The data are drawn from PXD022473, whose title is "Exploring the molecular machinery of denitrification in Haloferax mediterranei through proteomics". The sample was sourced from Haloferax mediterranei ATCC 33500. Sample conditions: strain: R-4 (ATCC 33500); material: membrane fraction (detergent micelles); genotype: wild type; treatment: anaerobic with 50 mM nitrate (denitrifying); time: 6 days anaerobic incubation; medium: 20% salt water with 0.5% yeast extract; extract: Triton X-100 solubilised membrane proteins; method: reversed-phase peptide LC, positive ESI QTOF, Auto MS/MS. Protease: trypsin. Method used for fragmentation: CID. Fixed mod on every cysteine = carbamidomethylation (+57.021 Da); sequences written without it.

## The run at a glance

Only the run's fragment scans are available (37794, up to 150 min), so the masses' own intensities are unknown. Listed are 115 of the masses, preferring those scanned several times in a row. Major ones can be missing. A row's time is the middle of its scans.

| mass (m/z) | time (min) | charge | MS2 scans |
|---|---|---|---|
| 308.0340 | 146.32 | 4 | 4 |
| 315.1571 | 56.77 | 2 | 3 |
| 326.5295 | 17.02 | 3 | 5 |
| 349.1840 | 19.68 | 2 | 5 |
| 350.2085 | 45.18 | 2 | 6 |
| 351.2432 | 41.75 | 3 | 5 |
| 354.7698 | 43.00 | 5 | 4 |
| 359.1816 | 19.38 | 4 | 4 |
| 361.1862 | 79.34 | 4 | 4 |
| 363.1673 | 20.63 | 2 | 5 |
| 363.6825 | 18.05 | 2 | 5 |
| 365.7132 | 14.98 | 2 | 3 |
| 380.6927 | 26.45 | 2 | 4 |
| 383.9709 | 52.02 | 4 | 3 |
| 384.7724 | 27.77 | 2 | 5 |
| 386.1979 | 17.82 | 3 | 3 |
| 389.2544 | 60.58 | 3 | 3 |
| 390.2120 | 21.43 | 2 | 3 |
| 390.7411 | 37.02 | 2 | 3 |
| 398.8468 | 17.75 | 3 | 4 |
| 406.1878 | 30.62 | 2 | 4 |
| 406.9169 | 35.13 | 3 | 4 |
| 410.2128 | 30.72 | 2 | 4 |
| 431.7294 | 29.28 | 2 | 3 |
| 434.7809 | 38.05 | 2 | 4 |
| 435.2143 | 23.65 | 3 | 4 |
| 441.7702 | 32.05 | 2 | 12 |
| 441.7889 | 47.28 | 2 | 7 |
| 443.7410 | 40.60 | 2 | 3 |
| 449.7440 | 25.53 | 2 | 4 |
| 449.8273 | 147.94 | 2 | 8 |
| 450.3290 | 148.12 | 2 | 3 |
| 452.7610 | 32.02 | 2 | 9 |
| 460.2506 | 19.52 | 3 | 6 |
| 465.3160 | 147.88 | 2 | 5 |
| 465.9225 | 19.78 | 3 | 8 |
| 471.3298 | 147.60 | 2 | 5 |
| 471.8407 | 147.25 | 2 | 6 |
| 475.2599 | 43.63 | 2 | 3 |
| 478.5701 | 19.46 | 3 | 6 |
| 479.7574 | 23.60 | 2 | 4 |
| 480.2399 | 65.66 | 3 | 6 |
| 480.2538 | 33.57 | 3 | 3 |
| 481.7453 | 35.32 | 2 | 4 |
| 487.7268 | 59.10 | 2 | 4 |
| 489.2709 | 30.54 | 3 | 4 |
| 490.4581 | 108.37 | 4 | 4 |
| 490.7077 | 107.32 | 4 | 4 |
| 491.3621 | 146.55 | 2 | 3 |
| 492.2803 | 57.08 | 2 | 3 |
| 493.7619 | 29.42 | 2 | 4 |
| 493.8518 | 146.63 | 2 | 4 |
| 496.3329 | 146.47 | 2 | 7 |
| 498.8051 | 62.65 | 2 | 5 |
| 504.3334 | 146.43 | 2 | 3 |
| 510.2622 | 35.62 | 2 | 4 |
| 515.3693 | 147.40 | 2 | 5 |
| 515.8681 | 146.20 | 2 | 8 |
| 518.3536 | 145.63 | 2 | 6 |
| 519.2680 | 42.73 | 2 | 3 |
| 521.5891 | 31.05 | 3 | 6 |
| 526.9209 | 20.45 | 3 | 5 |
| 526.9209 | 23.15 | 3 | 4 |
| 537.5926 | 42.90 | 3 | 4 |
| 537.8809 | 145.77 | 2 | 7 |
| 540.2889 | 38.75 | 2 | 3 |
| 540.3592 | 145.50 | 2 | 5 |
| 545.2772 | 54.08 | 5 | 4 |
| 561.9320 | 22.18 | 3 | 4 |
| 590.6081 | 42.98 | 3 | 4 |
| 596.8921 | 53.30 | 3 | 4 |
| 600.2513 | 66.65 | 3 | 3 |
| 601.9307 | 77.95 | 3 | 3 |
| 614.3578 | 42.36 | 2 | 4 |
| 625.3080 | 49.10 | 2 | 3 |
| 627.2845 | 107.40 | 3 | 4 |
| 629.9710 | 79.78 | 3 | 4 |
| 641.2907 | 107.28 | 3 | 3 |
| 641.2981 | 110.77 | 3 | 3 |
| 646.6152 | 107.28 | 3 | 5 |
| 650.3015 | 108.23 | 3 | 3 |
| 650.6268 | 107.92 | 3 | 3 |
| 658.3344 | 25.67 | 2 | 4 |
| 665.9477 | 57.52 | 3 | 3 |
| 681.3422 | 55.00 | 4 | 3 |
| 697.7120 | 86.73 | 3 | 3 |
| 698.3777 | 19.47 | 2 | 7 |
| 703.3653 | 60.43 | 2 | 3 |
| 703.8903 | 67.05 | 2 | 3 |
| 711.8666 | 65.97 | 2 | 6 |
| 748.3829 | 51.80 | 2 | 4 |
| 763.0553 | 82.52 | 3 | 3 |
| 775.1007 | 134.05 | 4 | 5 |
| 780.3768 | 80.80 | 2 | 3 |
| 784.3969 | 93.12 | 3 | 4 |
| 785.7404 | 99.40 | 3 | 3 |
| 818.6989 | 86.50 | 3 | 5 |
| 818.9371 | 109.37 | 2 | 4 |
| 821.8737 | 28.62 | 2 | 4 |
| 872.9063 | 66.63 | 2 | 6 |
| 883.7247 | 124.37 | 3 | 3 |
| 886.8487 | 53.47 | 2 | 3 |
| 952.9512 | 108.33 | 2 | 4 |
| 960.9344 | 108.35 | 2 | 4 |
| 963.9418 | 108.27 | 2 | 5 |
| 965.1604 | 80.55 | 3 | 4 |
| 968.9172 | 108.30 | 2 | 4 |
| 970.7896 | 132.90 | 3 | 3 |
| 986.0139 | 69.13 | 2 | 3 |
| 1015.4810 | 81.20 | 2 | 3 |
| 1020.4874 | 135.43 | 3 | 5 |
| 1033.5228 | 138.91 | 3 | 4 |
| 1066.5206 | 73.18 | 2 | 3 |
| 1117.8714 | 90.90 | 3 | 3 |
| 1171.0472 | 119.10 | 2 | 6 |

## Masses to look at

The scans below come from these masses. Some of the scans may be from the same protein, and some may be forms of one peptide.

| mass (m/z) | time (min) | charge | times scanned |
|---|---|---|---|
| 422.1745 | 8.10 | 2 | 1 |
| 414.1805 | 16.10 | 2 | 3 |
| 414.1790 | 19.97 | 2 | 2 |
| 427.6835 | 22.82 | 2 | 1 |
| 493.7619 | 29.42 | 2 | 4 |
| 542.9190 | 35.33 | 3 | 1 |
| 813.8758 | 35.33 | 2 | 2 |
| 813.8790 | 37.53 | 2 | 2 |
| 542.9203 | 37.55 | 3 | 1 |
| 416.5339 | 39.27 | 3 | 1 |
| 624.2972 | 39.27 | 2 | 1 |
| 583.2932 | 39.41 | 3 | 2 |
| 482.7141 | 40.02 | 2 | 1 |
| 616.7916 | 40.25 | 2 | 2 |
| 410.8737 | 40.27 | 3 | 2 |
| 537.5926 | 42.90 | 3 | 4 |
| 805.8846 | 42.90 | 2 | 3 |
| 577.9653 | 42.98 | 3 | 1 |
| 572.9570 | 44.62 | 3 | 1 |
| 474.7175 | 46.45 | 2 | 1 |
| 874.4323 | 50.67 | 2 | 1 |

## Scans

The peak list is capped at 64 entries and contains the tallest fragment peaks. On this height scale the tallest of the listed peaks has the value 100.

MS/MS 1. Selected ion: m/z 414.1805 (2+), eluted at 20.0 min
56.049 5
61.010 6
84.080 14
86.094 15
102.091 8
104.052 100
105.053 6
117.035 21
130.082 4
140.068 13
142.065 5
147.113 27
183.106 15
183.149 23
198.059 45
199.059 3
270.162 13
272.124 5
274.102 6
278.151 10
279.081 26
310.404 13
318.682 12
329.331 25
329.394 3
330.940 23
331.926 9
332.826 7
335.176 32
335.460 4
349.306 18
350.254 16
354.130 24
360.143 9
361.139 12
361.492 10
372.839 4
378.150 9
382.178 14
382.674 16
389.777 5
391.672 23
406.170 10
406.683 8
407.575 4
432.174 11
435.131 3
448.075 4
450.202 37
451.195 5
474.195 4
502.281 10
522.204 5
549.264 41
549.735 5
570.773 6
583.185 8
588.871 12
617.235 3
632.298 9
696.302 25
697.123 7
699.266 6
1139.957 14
Likeliest peptide: MM(ox)VDGMK
Match probability: 0.95
Could also be: M(ox)MVDGMK (0.05)
Protein: PHA granule-associated protein PhaP (phaP, I3R9Z2)
Peak labels (best match): imm K-NH3 = 84.080, imm M = 104.052, y1 = 147.113, int VDG = 272.124, y2 = 278.151, b2 = 279.081, y3 = 335.176, b3-H2O = 360.143, b3 = 378.150, precursor-CH4SO^2+ = 382.178, y4 = 450.202, y5 = 549.264, y6 = 696.302

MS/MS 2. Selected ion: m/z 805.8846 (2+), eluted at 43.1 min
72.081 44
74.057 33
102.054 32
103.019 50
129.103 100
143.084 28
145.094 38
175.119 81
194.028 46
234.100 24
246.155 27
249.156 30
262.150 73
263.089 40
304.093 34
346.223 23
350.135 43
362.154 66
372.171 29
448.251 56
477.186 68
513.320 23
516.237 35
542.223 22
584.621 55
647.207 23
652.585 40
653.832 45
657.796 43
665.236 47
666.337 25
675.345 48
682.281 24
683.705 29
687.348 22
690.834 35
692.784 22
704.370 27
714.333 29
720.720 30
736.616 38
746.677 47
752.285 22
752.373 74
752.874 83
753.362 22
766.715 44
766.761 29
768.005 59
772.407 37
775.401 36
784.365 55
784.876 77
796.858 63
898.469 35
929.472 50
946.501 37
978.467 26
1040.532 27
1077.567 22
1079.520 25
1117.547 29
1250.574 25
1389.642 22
Likeliest peptide: MMVDGMK(carb)AQQSVSR
Match probability: 0.90
Could also be: none
Protein: PHA granule-associated protein PhaP (phaP, I3R9Z2)
Peak labels: imm V = 72.081, y1 = 175.119, y2 = 262.150, b2 = 263.089, b3 = 362.154, y4 = 448.251, b4 = 477.186, b6 = 665.236, y6-NH3 = 687.348, y6 = 704.370, y7 = 775.401, precursor-H2O^2+ = 796.858, y8-NH3 = 929.472, y8 = 946.501, y9 = 1077.567, y10-NH3 = 1117.547

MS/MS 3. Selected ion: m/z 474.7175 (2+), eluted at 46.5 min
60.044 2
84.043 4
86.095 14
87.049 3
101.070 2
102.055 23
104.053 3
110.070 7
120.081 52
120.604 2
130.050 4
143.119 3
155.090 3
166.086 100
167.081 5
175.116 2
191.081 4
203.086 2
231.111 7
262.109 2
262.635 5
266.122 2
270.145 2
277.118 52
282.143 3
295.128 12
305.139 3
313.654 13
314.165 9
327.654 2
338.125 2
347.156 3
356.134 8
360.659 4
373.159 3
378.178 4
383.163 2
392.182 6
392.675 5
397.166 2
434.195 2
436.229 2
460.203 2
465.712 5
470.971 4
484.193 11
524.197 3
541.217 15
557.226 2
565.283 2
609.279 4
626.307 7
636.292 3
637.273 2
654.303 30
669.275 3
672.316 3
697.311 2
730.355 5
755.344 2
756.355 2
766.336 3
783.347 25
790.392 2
Likeliest peptide: SMHQGIEF
Match probability: 0.98
Could also be: none
Protein: PHA granule-associated protein PhaP (phaP, I3R9Z2)
Peak labels: a1 = 60.044, imm E-H2O = 84.043, imm L/I = 86.095, imm Q = 101.070, imm E = 102.055, imm M = 104.053, imm H = 110.070, imm F = 120.081, y1 = 166.086, a2 = 191.081, b5-H2O^2+ = 262.109, int HQ = 266.122, y2-H2O = 277.118, y2 = 295.128, b6^2+ = 327.654, b3-H2O = 338.125, b3 = 356.134, b7^2+ = 392.182, int MHQ = 397.166, int HQGI = 436.229, precursor-H2O^2+ = 465.712, b4 = 484.193, b5-NH3 = 524.197, b5 = 541.217, a6 = 626.307, b6-H2O = 636.292, b6-NH3 = 637.273, b6 = 654.303, y6 = 730.355, a7 = 755.344, b7 = 783.347

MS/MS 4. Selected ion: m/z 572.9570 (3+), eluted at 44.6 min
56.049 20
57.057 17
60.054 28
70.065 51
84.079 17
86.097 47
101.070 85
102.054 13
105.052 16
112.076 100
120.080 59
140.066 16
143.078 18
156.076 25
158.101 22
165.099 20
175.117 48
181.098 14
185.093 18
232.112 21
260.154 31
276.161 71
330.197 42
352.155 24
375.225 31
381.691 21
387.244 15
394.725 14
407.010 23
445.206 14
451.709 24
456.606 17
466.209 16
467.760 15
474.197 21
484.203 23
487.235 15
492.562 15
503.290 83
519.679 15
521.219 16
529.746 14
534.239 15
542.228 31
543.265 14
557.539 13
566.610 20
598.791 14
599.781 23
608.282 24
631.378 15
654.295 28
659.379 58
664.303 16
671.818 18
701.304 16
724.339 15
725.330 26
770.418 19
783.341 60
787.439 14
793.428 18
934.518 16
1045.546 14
Compared with scan 3, this peptide measures about 768.43 Da heavier. Shared peaks include that scan's b4, b6 and b7. Moved by the same mass: scan 3's y1 to 934.518 (y7 here).
Likeliest peptide: SMHQGIEFQK(fo)QVTR
Match probability: 0.90
Could also be: none
Protein: PHA granule-associated protein PhaP (phaP, I3R9Z2)
Peak labels: imm L/I = 86.097, imm Q = 101.070, imm E = 102.054, imm F = 120.080, y1 = 175.117, y2 = 276.161, y5^2+ = 330.197, y7^2+ = 467.760, b4 = 484.203, y4 = 503.290, b9-NH3^2+ = 521.219, b9^2+ = 529.746, b10-H2O^2+ = 598.791, b6 = 654.295, y5 = 659.379, b11^2+ = 671.818, y6-NH3 = 770.418, b7 = 783.341, y6 = 787.439, y7 = 934.518, y8-H2O = 1045.546

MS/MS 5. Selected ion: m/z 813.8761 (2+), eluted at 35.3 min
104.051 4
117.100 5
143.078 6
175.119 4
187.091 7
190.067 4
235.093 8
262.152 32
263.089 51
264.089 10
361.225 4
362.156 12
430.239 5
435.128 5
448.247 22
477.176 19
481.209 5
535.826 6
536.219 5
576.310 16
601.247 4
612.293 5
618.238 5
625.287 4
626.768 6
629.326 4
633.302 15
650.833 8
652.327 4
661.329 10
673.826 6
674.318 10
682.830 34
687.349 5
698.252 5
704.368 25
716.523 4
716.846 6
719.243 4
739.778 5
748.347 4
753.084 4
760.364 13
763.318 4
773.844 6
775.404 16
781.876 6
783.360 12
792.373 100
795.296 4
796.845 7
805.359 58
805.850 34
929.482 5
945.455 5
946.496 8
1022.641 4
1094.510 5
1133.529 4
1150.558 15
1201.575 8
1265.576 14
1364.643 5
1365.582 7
Against scan 2, the neutral mass is about 15.98 Da heavier. The peaks in common include scan 2's b3, b4, y1, y2, y4, y6, y7 and y8.
Likeliest peptide: MMVDGM(ox)K(carb)AQQSVSR
Match probability: 0.90
Could also be: none
Protein: PHA granule-associated protein PhaP (phaP, I3R9Z2)
Peak labels: imm M = 104.051, y1 = 175.119, a2 = 235.093, y2 = 262.152, b2 = 263.089, y3 = 361.225, b3 = 362.156, y4-H2O = 430.239, y4 = 448.247, b4 = 477.176, y5 = 576.310, y11^2+ = 633.302, y12-CH4SO^2+ = 650.833, y12-H2O^2+ = 673.826, y12-NH3^2+ = 674.318, y12^2+ = 682.830, y6-NH3 = 687.349, y6 = 704.368, y13^2+ = 748.347, y7 = 775.404, precursor-CH4SO^2+ = 781.876, precursor-NH3^2+ = 805.359, y8-NH3 = 929.482, y8 = 946.496, y10-NH3 = 1133.529, y10 = 1150.558, y11 = 1265.576, y12 = 1364.643, b12 = 1365.582

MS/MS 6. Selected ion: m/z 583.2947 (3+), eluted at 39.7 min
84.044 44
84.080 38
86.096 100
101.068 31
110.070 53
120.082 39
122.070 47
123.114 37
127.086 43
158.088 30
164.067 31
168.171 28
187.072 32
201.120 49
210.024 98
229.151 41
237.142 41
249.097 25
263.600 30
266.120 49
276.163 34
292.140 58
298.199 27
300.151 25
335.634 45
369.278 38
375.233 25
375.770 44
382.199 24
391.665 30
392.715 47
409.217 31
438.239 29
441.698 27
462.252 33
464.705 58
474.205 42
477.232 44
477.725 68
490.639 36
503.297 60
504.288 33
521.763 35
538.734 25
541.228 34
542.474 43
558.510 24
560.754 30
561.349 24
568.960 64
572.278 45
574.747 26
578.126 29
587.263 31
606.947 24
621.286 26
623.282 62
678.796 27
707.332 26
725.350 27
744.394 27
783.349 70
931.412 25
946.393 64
Likeliest peptide: unknown

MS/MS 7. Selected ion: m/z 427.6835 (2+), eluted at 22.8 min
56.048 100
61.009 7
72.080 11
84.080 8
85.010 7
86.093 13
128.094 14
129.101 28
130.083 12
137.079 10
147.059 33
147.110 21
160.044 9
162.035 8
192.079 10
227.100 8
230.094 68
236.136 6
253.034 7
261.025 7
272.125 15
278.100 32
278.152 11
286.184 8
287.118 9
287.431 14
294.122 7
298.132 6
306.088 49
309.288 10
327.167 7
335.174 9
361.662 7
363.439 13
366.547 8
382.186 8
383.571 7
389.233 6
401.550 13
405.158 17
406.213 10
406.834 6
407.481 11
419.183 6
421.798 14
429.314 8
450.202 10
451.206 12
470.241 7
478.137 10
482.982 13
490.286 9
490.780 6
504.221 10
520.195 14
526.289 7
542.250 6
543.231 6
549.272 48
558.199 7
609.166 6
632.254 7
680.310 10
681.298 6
Relative to scan 1, this peptide measures about 27.01 Da heavier. Shared peaks include that scan's y1, y2, y3, y4 and y5. Moved by the same mass: that scan's b2 to 306.088, b3 to 405.158.
Likeliest peptide: (carb)-MMVDGMK
Match probability: 0.85
Could also be: none
Protein: PHA granule-associated protein PhaP (phaP, I3R9Z2)
Peak labels: imm V = 72.080, imm K-NH3 = 84.080, y1-H2O = 129.101, a1 = 147.059, y1 = 147.110, int VDG = 272.125, a2 = 278.100, y2 = 278.152, b2 = 306.088, y3 = 335.174, b3 = 405.158, y4 = 450.202, b4 = 520.195, y5 = 549.272, y6 = 680.310

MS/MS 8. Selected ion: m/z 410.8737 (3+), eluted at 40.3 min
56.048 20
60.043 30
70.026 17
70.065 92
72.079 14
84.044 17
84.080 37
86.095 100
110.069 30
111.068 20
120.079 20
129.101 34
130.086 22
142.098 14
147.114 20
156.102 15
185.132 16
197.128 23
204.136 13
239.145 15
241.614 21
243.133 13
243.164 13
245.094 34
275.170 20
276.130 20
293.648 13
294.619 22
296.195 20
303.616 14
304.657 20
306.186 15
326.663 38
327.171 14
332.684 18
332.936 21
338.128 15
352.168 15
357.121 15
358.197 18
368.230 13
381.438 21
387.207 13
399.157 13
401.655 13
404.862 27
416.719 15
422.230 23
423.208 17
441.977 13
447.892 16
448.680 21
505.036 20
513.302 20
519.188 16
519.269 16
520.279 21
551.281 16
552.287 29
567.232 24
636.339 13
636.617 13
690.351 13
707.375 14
Likeliest peptide: (+26)-SMHQGIEFQK
Match probability: 0.75
Could also be: none
Protein: PHA granule-associated protein PhaP (phaP, I3R9Z2), if the peptide is right
Peak labels: imm S = 60.043, imm E-H2O = 84.044, imm K-NH3 = 84.080, imm L/I = 86.095, imm H = 110.069, imm F = 120.079, y1-H2O = 129.101, y1-NH3 = 130.086, y1 = 147.114, b2 = 245.094, y2 = 275.170, y5^2+ = 332.684, precursor-H2O^3+ = 404.862, y7-NH3^2+ = 416.719, y4 = 551.281, b5 = 567.232

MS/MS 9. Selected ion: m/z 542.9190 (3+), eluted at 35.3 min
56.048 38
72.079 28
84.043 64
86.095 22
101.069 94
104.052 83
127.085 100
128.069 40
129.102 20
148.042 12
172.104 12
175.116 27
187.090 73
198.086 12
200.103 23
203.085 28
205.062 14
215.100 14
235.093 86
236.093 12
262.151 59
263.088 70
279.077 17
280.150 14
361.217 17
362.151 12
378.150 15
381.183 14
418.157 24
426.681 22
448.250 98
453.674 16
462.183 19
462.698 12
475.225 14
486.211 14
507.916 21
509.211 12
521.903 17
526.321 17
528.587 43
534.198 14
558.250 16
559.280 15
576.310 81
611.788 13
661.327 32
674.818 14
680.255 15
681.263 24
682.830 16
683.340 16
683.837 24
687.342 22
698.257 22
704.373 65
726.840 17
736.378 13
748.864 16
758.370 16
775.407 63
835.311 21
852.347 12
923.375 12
Same neutral mass as scan 5, at another charge and at about the same time. Recurring here: that scan's y1, y2, y3, y4, y5, y6, y7 and y12^2+.
Likeliest peptide: MMVDGM(ox)K(carb)AQQSVSR
Match probability: 0.65
Could also be: M(ox)MVDGMK(carb)AQQSVSR (0.15); MM(ox)VDGMK(carb)AQQSVSR (0.05)
Protein: PHA granule-associated protein PhaP (phaP, I3R9Z2)
Peak labels (best match): imm V = 72.079, imm Q-NH3 = 84.043, imm Q = 101.069, imm M = 104.052, y1 = 175.116, int AQ = 200.103, int GM(ox) = 205.062, int VD = 215.100, a2 = 235.093, y2 = 262.151, b2 = 263.088, y5-NH3^2+ = 280.150, y3 = 361.217, b3 = 362.151, b7-NH3^2+ = 418.157, b7^2+ = 426.681, y4 = 448.250, b8-NH3^2+ = 453.674, b5 = 534.198, y5-NH3 = 559.280, y5 = 576.310, y12^2+ = 682.830, y6-NH3 = 687.342, y6 = 704.373, y7-NH3 = 758.370, y7 = 775.407, b7-NH3 = 835.311, b7 = 852.347, b8 = 923.375

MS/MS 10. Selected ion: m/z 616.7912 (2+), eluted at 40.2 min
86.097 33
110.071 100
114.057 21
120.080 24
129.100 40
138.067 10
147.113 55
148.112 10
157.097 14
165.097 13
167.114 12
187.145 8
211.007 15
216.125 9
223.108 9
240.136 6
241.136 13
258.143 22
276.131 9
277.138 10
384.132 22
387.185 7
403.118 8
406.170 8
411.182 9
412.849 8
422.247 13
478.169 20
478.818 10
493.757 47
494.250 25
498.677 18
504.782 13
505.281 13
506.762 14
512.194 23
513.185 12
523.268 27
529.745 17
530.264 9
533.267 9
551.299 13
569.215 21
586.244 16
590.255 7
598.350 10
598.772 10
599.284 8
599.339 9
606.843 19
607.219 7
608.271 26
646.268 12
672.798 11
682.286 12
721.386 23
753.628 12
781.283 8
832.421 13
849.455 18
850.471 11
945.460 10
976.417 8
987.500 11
Likeliest peptide: (fo)-SMHQGIEFQK
Match probability: 0.65
Could also be: S(fo)MHQGIEFQK (0.25)
Protein: PHA granule-associated protein PhaP (phaP, I3R9Z2)
Peak labels (best match): imm L/I = 86.097, imm H = 110.071, imm F = 120.080, y1 = 147.113, y2-NH3 = 258.143, b3 = 384.132, b7^2+ = 406.170, y3 = 422.247, y8^2+ = 493.757, b4 = 512.194, y4-H2O = 533.267, b5 = 569.215, precursor-NH3^2+ = 608.271, b6 = 682.286, y6 = 721.386, y7-NH3 = 832.421, y7 = 849.455

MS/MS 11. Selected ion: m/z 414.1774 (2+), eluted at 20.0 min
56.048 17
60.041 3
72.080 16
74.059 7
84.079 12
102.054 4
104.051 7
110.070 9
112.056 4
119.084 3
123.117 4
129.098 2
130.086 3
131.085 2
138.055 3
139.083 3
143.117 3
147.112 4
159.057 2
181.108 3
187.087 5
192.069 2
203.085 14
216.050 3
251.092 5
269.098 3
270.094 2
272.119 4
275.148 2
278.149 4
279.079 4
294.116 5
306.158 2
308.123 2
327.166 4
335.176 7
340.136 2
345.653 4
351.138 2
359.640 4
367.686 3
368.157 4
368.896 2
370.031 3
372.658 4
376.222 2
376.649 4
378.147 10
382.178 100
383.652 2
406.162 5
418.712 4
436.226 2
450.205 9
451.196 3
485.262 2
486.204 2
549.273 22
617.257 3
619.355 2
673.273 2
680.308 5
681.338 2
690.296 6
The same precursor as scan 1 and at about the same time. A modification may sit on another residue here, which would move the fragments between the two sites. Recurring here: that scan's b2, b3, y1, y2, y3, y4 and y5.
Likeliest peptide: M(ox)MVDGMK
Match probability: 0.95
Could also be: none
Protein: PHA granule-associated protein PhaP (phaP, I3R9Z2)
Peak labels: imm V = 72.080, imm K-NH3 = 84.079, imm M = 104.051, y1-NH3 = 130.086, y1 = 147.112, a2 = 251.092, y2 = 278.149, b2 = 279.079, y3 = 335.176, b3 = 378.147, precursor-CH4SO^2+ = 382.178, y4 = 450.205, y5 = 549.273, y6 = 680.308

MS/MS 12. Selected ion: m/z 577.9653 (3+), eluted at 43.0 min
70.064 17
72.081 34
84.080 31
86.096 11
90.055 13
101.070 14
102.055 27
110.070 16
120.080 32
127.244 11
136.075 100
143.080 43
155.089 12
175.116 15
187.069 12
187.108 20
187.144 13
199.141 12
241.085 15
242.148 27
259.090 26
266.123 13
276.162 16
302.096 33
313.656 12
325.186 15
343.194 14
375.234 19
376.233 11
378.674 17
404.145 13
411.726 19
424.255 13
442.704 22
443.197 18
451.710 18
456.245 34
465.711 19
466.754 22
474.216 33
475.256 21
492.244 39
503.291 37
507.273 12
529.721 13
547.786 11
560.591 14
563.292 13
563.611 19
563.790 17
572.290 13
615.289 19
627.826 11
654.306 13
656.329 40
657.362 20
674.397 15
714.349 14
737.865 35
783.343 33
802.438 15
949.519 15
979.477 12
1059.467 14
Relative to scan 4, the neutral mass is about 15.02 Da heavier. Recurring here: scan 4's b6, b7, y1, y2 and y4. Shifted by that mass: scan 4's y5 to 674.397.
Likeliest peptide: SMHQGIEFQK(carb)QVTR
Match probability: 0.90
Could also be: none
Protein: PHA granule-associated protein PhaP (phaP, I3R9Z2)
Peak labels: imm V = 72.081, imm L/I = 86.096, imm Q = 101.070, imm E = 102.055, imm H = 110.070, imm F = 120.080, y1 = 175.116, y2 = 276.162, y3 = 375.234, b8^2+ = 465.711, y7-NH3^2+ = 466.754, y7^2+ = 475.256, y4 = 503.291, precursor-NH3^3+ = 572.290, b10^2+ = 615.289, b6 = 654.306, y5-NH3 = 657.362, y5 = 674.397, b7 = 783.343, y6 = 802.438, y7 = 949.519

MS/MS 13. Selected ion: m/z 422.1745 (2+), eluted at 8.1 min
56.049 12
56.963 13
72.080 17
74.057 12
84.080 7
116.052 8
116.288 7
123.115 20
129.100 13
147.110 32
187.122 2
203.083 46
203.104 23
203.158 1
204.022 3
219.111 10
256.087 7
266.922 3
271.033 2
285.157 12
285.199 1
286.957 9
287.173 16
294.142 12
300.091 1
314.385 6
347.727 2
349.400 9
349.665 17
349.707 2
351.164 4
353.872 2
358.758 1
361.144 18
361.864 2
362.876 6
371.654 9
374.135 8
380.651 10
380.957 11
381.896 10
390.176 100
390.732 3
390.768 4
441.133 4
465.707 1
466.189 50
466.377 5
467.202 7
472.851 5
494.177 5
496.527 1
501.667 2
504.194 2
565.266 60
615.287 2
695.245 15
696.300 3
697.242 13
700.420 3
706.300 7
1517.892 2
Compared with scan 1, the neutral mass is about 15.99 Da heavier. The peaks in common include scan 1's y1 and y6. Moved by the same mass: scan 1's y2 to 294.142, y3 to 351.164, y4 to 466.189, y5 to 565.266.
Likeliest peptide: M(ox)MVDGM(ox)K
Match probability: 0.90
Could also be: MM(ox)VDGM(ox)K (0.05)
Protein: PHA granule-associated protein PhaP (phaP, I3R9Z2)
Peak labels (best match): imm V = 72.080, imm K-NH3 = 84.080, y1-H2O = 129.100, y1 = 147.110, y2 = 294.142, y3 = 351.164, y4 = 466.189, y5 = 565.266, y6 = 696.300

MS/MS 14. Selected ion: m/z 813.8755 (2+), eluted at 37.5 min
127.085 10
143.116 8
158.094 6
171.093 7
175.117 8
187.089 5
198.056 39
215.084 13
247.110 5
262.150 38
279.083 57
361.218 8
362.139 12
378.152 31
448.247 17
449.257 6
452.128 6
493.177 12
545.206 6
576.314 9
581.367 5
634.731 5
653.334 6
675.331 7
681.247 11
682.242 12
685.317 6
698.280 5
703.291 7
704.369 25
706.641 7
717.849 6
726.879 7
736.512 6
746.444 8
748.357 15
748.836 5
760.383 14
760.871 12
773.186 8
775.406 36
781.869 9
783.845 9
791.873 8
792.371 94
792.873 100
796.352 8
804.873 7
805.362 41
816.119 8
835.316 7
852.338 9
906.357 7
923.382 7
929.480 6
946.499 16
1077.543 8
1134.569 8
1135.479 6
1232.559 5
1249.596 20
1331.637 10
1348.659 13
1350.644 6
Same precursor as scan 5, but 2 min later. A modification may sit on another residue here, which would move the fragments between the two sites. Recurring here: scan 5's y2, y3, y4, y5, y6, y7, y8 and y13^2+.
Likeliest peptide: MM(ox)VDGMK(carb)AQQSVSR
Match probability: 0.65
Could also be: M(ox)MVDGMK(carb)AQQSVSR (0.25)
Protein: PHA granule-associated protein PhaP (phaP, I3R9Z2)
Peak labels (best match): y1-NH3 = 158.094, y1 = 175.117, b2-CH4SO = 215.084, int M(ox)V = 247.110, y2 = 262.150, b2 = 279.083, y3 = 361.218, int M(ox)VD = 362.139, b3 = 378.152, y4 = 448.247, b4 = 493.177, y5 = 576.314, b6 = 681.247, y6 = 704.369, y13^2+ = 748.357, y7 = 775.406, precursor-CH4SO^2+ = 781.869, precursor-H2O^2+ = 804.873, precursor-NH3^2+ = 805.362, b7-NH3 = 835.316, b7 = 852.338, b8-NH3 = 906.357, b8 = 923.382, y8-NH3 = 929.480, y8 = 946.499, y9 = 1077.543, y10 = 1134.569, y11-NH3 = 1232.559, y11 = 1249.596, y12-NH3 = 1331.637, y12 = 1348.659

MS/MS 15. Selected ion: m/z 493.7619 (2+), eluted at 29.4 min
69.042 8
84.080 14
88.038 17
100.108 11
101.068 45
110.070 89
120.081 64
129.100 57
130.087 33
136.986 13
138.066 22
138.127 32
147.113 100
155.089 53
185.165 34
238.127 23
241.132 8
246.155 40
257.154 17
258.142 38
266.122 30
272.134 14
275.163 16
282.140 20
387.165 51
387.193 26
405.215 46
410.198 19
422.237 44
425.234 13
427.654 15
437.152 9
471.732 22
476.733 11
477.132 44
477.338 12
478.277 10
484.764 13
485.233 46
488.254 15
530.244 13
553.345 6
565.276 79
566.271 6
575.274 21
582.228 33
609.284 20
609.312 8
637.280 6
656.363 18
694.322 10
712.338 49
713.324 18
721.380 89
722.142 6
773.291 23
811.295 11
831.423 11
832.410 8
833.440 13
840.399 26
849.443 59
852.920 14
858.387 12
Likeliest peptide: HQGIEFQK
Match probability: 0.90
Could also be: none
Protein: PHA granule-associated protein PhaP (phaP, I3R9Z2)
Peak labels: imm K-NH3 = 84.080, imm H = 110.070, imm F = 120.081, y1-H2O = 129.100, y1-NH3 = 130.087, y1 = 147.113, a2 = 238.127, y2-NH3 = 258.142, b2 = 266.122, y3-NH3 = 405.215, y3 = 422.237, y7^2+ = 425.234, b5 = 565.276, b6-H2O = 694.322, b6 = 712.338, y6 = 721.380, y7-H2O = 831.423, y7-NH3 = 832.410, b7 = 840.399, y7 = 849.443

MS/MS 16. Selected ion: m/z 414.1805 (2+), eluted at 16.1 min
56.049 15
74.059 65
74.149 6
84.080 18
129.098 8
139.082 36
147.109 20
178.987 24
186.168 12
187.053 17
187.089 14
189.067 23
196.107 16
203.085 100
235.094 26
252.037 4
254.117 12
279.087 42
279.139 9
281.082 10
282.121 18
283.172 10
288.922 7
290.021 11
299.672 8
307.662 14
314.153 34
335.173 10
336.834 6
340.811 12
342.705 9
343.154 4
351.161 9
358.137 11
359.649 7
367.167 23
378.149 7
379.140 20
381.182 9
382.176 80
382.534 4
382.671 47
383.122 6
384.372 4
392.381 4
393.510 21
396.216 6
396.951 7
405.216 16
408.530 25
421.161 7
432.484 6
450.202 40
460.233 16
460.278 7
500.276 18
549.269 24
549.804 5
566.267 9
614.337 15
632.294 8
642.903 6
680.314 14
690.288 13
Same precursor as scan 1, but 4 min earlier. A modification may sit on another residue here, which would move the fragments between the two sites. The peaks in common include that scan's b2, b3, y3, y4 and y5.
Likeliest peptide: M(ox)MVDGMK
Match probability: 0.85
Could also be: MM(ox)VDGMK (0.05)
Protein: PHA granule-associated protein PhaP (phaP, I3R9Z2)
Peak labels (best match): imm K-NH3 = 84.080, b2 = 279.087, b3-CH4SO = 314.153, y3 = 335.173, b3 = 378.149, precursor-CH4SO^2+ = 382.176, y4 = 450.202, y5 = 549.269, y6 = 680.314

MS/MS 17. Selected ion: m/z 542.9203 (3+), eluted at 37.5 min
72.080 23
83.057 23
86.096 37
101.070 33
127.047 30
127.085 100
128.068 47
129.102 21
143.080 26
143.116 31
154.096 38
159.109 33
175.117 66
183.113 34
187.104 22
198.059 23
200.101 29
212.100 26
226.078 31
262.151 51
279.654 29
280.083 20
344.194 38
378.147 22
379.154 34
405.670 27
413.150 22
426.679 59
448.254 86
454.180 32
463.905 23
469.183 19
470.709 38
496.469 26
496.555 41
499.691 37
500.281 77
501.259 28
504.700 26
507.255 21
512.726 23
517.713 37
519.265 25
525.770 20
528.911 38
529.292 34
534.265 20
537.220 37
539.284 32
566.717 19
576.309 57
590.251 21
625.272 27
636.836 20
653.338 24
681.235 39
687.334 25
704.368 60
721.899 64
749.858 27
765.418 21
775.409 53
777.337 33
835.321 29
The same neutral mass as scan 5, in a different charge state, but 2 min later. A modification may sit on another residue here, which would move the fragments between the two sites. Shared peaks include that scan's y1, y2, y4, y5, y6 and y7.
Likeliest peptide: M(ox)MVDGMK(carb)AQQSVSR
Match probability: 0.60
Could also be: MM(ox)VDGMK(carb)AQQSVSR (0.15); MMVDGM(ox)K(carb)AQQSVSR (0.05); (carb)-M(ox)MVDGMKAQQSVSR (0.05)
Protein: PHA granule-associated protein PhaP (phaP, I3R9Z2)
Peak labels (best match): imm V = 72.080, imm Q = 101.070, y1 = 175.117, y2 = 262.151, y5-H2O^2+ = 279.654, y3-NH3 = 344.194, b3 = 378.147, b7^2+ = 426.679, y4 = 448.254, b9-NH3^2+ = 517.713, y9^2+ = 539.284, y5 = 576.309, b10^2+ = 590.251, b6 = 681.235, y6-NH3 = 687.334, y6 = 704.368, y7 = 775.409, b7-NH3 = 835.321

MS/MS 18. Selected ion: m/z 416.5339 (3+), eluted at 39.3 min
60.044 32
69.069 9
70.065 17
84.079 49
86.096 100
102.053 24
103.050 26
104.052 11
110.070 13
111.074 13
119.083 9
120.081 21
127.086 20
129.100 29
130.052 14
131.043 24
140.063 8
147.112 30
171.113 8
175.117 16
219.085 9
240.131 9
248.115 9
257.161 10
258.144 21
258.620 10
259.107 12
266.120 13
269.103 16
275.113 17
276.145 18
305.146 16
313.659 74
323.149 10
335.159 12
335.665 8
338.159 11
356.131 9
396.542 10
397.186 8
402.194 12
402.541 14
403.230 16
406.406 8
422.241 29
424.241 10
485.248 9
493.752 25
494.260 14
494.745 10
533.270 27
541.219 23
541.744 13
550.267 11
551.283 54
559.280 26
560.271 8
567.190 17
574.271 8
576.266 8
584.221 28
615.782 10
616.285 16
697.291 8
Likeliest peptide: (carb)-SMHQGIEFQK
Match probability: 0.80
Could also be: none
Protein: PHA granule-associated protein PhaP (phaP, I3R9Z2), if the peptide is right
Peak labels: imm S = 60.044, imm K-NH3 = 84.079, imm L/I = 86.096, imm E = 102.053, a1 = 103.050, imm M = 104.052, imm H = 110.070, imm F = 120.081, y1-H2O = 129.100, b1 = 131.043, y1 = 147.112, int GI = 171.113, y2-H2O = 257.161, y2-NH3 = 258.144, y4^2+ = 276.145, y3 = 422.241, y8-NH3^2+ = 485.248, y8^2+ = 493.752, y4-H2O = 533.270, y9-H2O^2+ = 550.267, y4 = 551.283, y9^2+ = 559.280, b5-NH3 = 567.190, b5 = 584.221

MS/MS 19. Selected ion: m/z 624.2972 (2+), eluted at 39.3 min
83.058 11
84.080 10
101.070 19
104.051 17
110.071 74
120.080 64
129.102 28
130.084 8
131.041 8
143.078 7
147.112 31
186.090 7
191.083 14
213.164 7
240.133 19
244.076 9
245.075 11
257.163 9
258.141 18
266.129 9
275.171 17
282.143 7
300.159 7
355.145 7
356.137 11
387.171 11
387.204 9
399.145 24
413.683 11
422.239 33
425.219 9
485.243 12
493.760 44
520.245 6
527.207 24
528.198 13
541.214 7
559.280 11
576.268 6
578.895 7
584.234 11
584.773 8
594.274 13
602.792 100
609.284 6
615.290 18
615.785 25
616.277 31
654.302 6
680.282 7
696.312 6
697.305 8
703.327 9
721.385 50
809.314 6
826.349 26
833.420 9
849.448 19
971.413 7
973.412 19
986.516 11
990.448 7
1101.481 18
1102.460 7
Compared with scan 15, the neutral mass is about 261.07 Da heavier. The peaks in common include that scan's y1, y3, y6 and y7. Shifted by that mass: scan 15's b5 to 826.349 (b7 here), b6 to 973.412 (b8 here), b7 to 1101.481 (b9 here).
Likeliest peptide: (carb)-SMHQGIEFQK
Match probability: 0.85
Could also be: none
Protein: PHA granule-associated protein PhaP (phaP, I3R9Z2)
Peak labels: imm K-NH3 = 84.080, imm Q = 101.070, imm M = 104.051, imm H = 110.071, imm F = 120.080, y1-H2O = 129.102, y1-NH3 = 130.084, y1 = 147.112, b2-H2O = 244.076, y2-H2O = 257.163, y2-NH3 = 258.141, y2 = 275.171, b3 = 399.145, b7^2+ = 413.683, y3 = 422.239, y7^2+ = 425.219, y8-NH3^2+ = 485.243, y8^2+ = 493.760, b4 = 527.207, y9^2+ = 559.280, b5 = 584.234, precursor-H2O^2+ = 615.290, precursor-NH3^2+ = 615.785, b6-NH3 = 680.282, b6 = 697.305, y6 = 721.385, b7-NH3 = 809.314, b7 = 826.349, y7 = 849.448, b8 = 973.412, y8 = 986.516, b9 = 1101.481

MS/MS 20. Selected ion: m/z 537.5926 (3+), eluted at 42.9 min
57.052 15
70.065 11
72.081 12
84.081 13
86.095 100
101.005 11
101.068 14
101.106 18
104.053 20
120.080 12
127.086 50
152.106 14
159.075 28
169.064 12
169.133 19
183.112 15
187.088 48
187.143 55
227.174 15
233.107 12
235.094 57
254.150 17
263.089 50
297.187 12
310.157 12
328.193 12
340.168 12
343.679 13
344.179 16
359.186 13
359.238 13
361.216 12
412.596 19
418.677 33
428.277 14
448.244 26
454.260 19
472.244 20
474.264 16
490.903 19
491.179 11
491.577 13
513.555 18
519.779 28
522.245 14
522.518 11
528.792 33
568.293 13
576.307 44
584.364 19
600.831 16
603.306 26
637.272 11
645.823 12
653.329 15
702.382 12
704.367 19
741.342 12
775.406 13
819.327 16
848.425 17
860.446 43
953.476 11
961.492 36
Likeliest peptide: MMVDGMK(carb)AQQSVSR
Match probability: 0.40
Could also be: none
Protein: PHA granule-associated protein PhaP (phaP, I3R9Z2), if the peptide is right
Peak labels: imm V = 72.081, imm M = 104.053, a2 = 235.094, b2 = 263.089, y6-H2O^2+ = 343.679, y6-NH3^2+ = 344.179, y3 = 361.216, b7^2+ = 418.677, y4 = 448.244, y5 = 576.307, y6 = 704.367, y7 = 775.406, b7-NH3 = 819.327

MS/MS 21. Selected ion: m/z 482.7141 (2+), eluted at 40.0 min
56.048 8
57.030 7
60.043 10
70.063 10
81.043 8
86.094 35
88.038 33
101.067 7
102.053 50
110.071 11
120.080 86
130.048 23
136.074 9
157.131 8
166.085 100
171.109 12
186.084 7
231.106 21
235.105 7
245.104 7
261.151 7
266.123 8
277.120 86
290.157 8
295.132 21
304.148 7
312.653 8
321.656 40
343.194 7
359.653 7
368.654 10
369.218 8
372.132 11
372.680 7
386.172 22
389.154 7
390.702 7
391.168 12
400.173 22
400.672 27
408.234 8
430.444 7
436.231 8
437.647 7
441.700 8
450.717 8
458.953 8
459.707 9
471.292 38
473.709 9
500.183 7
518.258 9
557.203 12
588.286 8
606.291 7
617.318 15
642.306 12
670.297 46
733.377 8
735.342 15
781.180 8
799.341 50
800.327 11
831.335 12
Compared with scan 3, the neutral mass is about 15.99 Da heavier. Shared peaks include that scan's y1 and y2. Shifted by that mass: that scan's b3 to 372.132, b4 to 500.183, b5 to 557.203, b6 to 670.297, b7 to 799.341.
Likeliest peptide: SM(ox)HQGIEF
Match probability: 0.95
Could also be: none
Protein: PHA granule-associated protein PhaP (phaP, I3R9Z2)
Peak labels: imm L/I = 86.094, imm E = 102.053, imm H = 110.071, imm F = 120.080, y1 = 166.085, int HQ = 266.123, y2-H2O = 277.120, y2 = 295.132, b3 = 372.132, b7-H2O^2+ = 391.168, b7^2+ = 400.173, int HQGI = 436.231, precursor-H2O^2+ = 473.709, b4 = 500.183, b5 = 557.203, b6 = 670.297, b7-CH4SO = 735.342, b7 = 799.341

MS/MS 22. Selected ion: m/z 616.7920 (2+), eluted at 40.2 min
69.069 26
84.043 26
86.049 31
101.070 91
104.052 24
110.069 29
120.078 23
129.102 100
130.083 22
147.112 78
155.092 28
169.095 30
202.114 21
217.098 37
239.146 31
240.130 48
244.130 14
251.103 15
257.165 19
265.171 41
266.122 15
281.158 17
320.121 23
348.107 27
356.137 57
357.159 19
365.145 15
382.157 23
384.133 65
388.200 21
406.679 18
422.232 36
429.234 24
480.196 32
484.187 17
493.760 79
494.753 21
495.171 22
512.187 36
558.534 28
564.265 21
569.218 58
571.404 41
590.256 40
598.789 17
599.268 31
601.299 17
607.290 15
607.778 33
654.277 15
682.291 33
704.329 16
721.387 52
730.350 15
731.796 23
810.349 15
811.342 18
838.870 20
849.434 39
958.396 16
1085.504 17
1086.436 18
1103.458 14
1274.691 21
Relative to scan 19, the neutral mass is about 15.01 Da lighter. Shared peaks include scan 19's y1, y3, y6, y7 and y8^2+. Moved by the same mass: scan 19's b3 to 384.133, b4 to 512.187, b5 to 569.218, b6 to 682.291, b7 to 811.342.
Likeliest peptide: S(fo)MHQGIEFQK
Match probability: 0.55
Could also be: (fo)-SMHQGIEFQK (0.35)
Protein: PHA granule-associated protein PhaP (phaP, I3R9Z2)
Peak labels (best match): imm E-H2O = 84.043, imm Q = 101.070, imm M = 104.052, imm H = 110.069, imm F = 120.078, y1-H2O = 129.102, y1-NH3 = 130.083, y1 = 147.112, a3 = 356.137, b3 = 384.133, y3 = 422.232, y8^2+ = 493.760, b4-NH3 = 495.171, b4 = 512.187, b5 = 569.218, precursor-H2O^2+ = 607.778, b6 = 682.291, y6 = 721.387, b7 = 811.342, y7 = 849.434, b8 = 958.396

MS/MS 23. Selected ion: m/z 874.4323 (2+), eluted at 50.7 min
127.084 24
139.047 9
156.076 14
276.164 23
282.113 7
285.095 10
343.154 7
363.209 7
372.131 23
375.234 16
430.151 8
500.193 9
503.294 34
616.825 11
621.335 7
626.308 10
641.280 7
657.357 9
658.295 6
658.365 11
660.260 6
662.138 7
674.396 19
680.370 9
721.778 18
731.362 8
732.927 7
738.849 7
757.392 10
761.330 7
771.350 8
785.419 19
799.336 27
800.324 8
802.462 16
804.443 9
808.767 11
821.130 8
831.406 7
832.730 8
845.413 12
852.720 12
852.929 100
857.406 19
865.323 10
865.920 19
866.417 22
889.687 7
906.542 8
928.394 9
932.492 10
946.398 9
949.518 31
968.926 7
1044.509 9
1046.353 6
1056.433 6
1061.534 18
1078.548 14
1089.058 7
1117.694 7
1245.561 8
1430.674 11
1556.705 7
Against scan 12, this peptide measures about 15.98 Da heavier. The peaks in common include that scan's y2, y3, y4, y5 and y7. Shifted by that mass: that scan's b7 to 799.336.
Likeliest peptide: SM(ox)HQGIEFQK(carb)QVTR
Match probability: 0.90
Could also be: none
Protein: PHA granule-associated protein PhaP (phaP, I3R9Z2)
Peak labels: y2 = 276.164, b3 = 372.131, y3 = 375.234, b4 = 500.193, y4 = 503.294, y5-NH3 = 657.357, y5 = 674.396, y12^2+ = 757.392, y6-NH3 = 785.419, b7 = 799.336, y6 = 802.462, precursor-NH3^2+ = 865.920, precursor-NH3^2+ M+1 = 866.417, b8-H2O = 928.394, y7-NH3 = 932.492, b8 = 946.398, y7 = 949.518, b9-H2O = 1056.433, y8-NH3 = 1061.534, y8 = 1078.548, b10 = 1245.561, b13-NH3 = 1556.705

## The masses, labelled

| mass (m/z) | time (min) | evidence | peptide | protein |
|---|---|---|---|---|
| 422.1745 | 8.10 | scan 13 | M(ox)MVDGM(ox)K (site uncertain) | phaP |
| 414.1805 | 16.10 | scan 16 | M(ox)MVDGMK (site uncertain) | phaP |
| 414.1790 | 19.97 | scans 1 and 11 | M(ox)MVDGMK | phaP |
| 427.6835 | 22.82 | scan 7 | (carb)-MMVDGMK | phaP |
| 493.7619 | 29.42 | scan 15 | HQGIEFQK | phaP |
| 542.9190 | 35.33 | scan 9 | MMVDGM(ox)K(carb)AQQSVSR (site uncertain) | phaP |
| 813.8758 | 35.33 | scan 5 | MMVDGM(ox)K(carb)AQQSVSR | phaP |
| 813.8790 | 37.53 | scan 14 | MM(ox)VDGMK(carb)AQQSVSR (site uncertain) | phaP |
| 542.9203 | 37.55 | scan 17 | M(ox)MVDGMK(carb)AQQSVSR (site uncertain) | phaP |
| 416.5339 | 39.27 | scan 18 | (carb)-SMHQGIEFQK (uncertain) | phaP, if the peptide is right |
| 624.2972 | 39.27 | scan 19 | (carb)-SMHQGIEFQK | phaP |
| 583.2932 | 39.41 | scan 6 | no label | - |
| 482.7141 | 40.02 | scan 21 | SM(ox)HQGIEF | phaP |
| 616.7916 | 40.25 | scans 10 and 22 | (fo)-SMHQGIEFQK (site uncertain) | phaP |
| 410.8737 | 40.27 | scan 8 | (+26)-SMHQGIEFQK (uncertain) | phaP, if the peptide is right |
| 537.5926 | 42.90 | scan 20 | MMVDGMK(carb)AQQSVSR (only a guess) | phaP, if the peptide is right |
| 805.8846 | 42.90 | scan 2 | MMVDGMK(carb)AQQSVSR | phaP |
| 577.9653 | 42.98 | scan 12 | SMHQGIEFQK(carb)QVTR | phaP |
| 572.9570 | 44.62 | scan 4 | SMHQGIEFQK(fo)QVTR | phaP |
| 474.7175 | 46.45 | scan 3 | SMHQGIEF | phaP |
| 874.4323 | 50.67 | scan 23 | SM(ox)HQGIEFQK(carb)QVTR | phaP |

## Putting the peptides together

- Scans 1, 2, 3, 4, 5, 7, 9, 10, 11, 12, 13, 14, 15, 16, 17, 19, 21, 22 and 23: 6 peptides of PHA granule-associated protein PhaP (phaP, I3R9Z2). These scans cover residues 25-52 of its 154 residues. Scans 8, 18 and 20 may belong here too.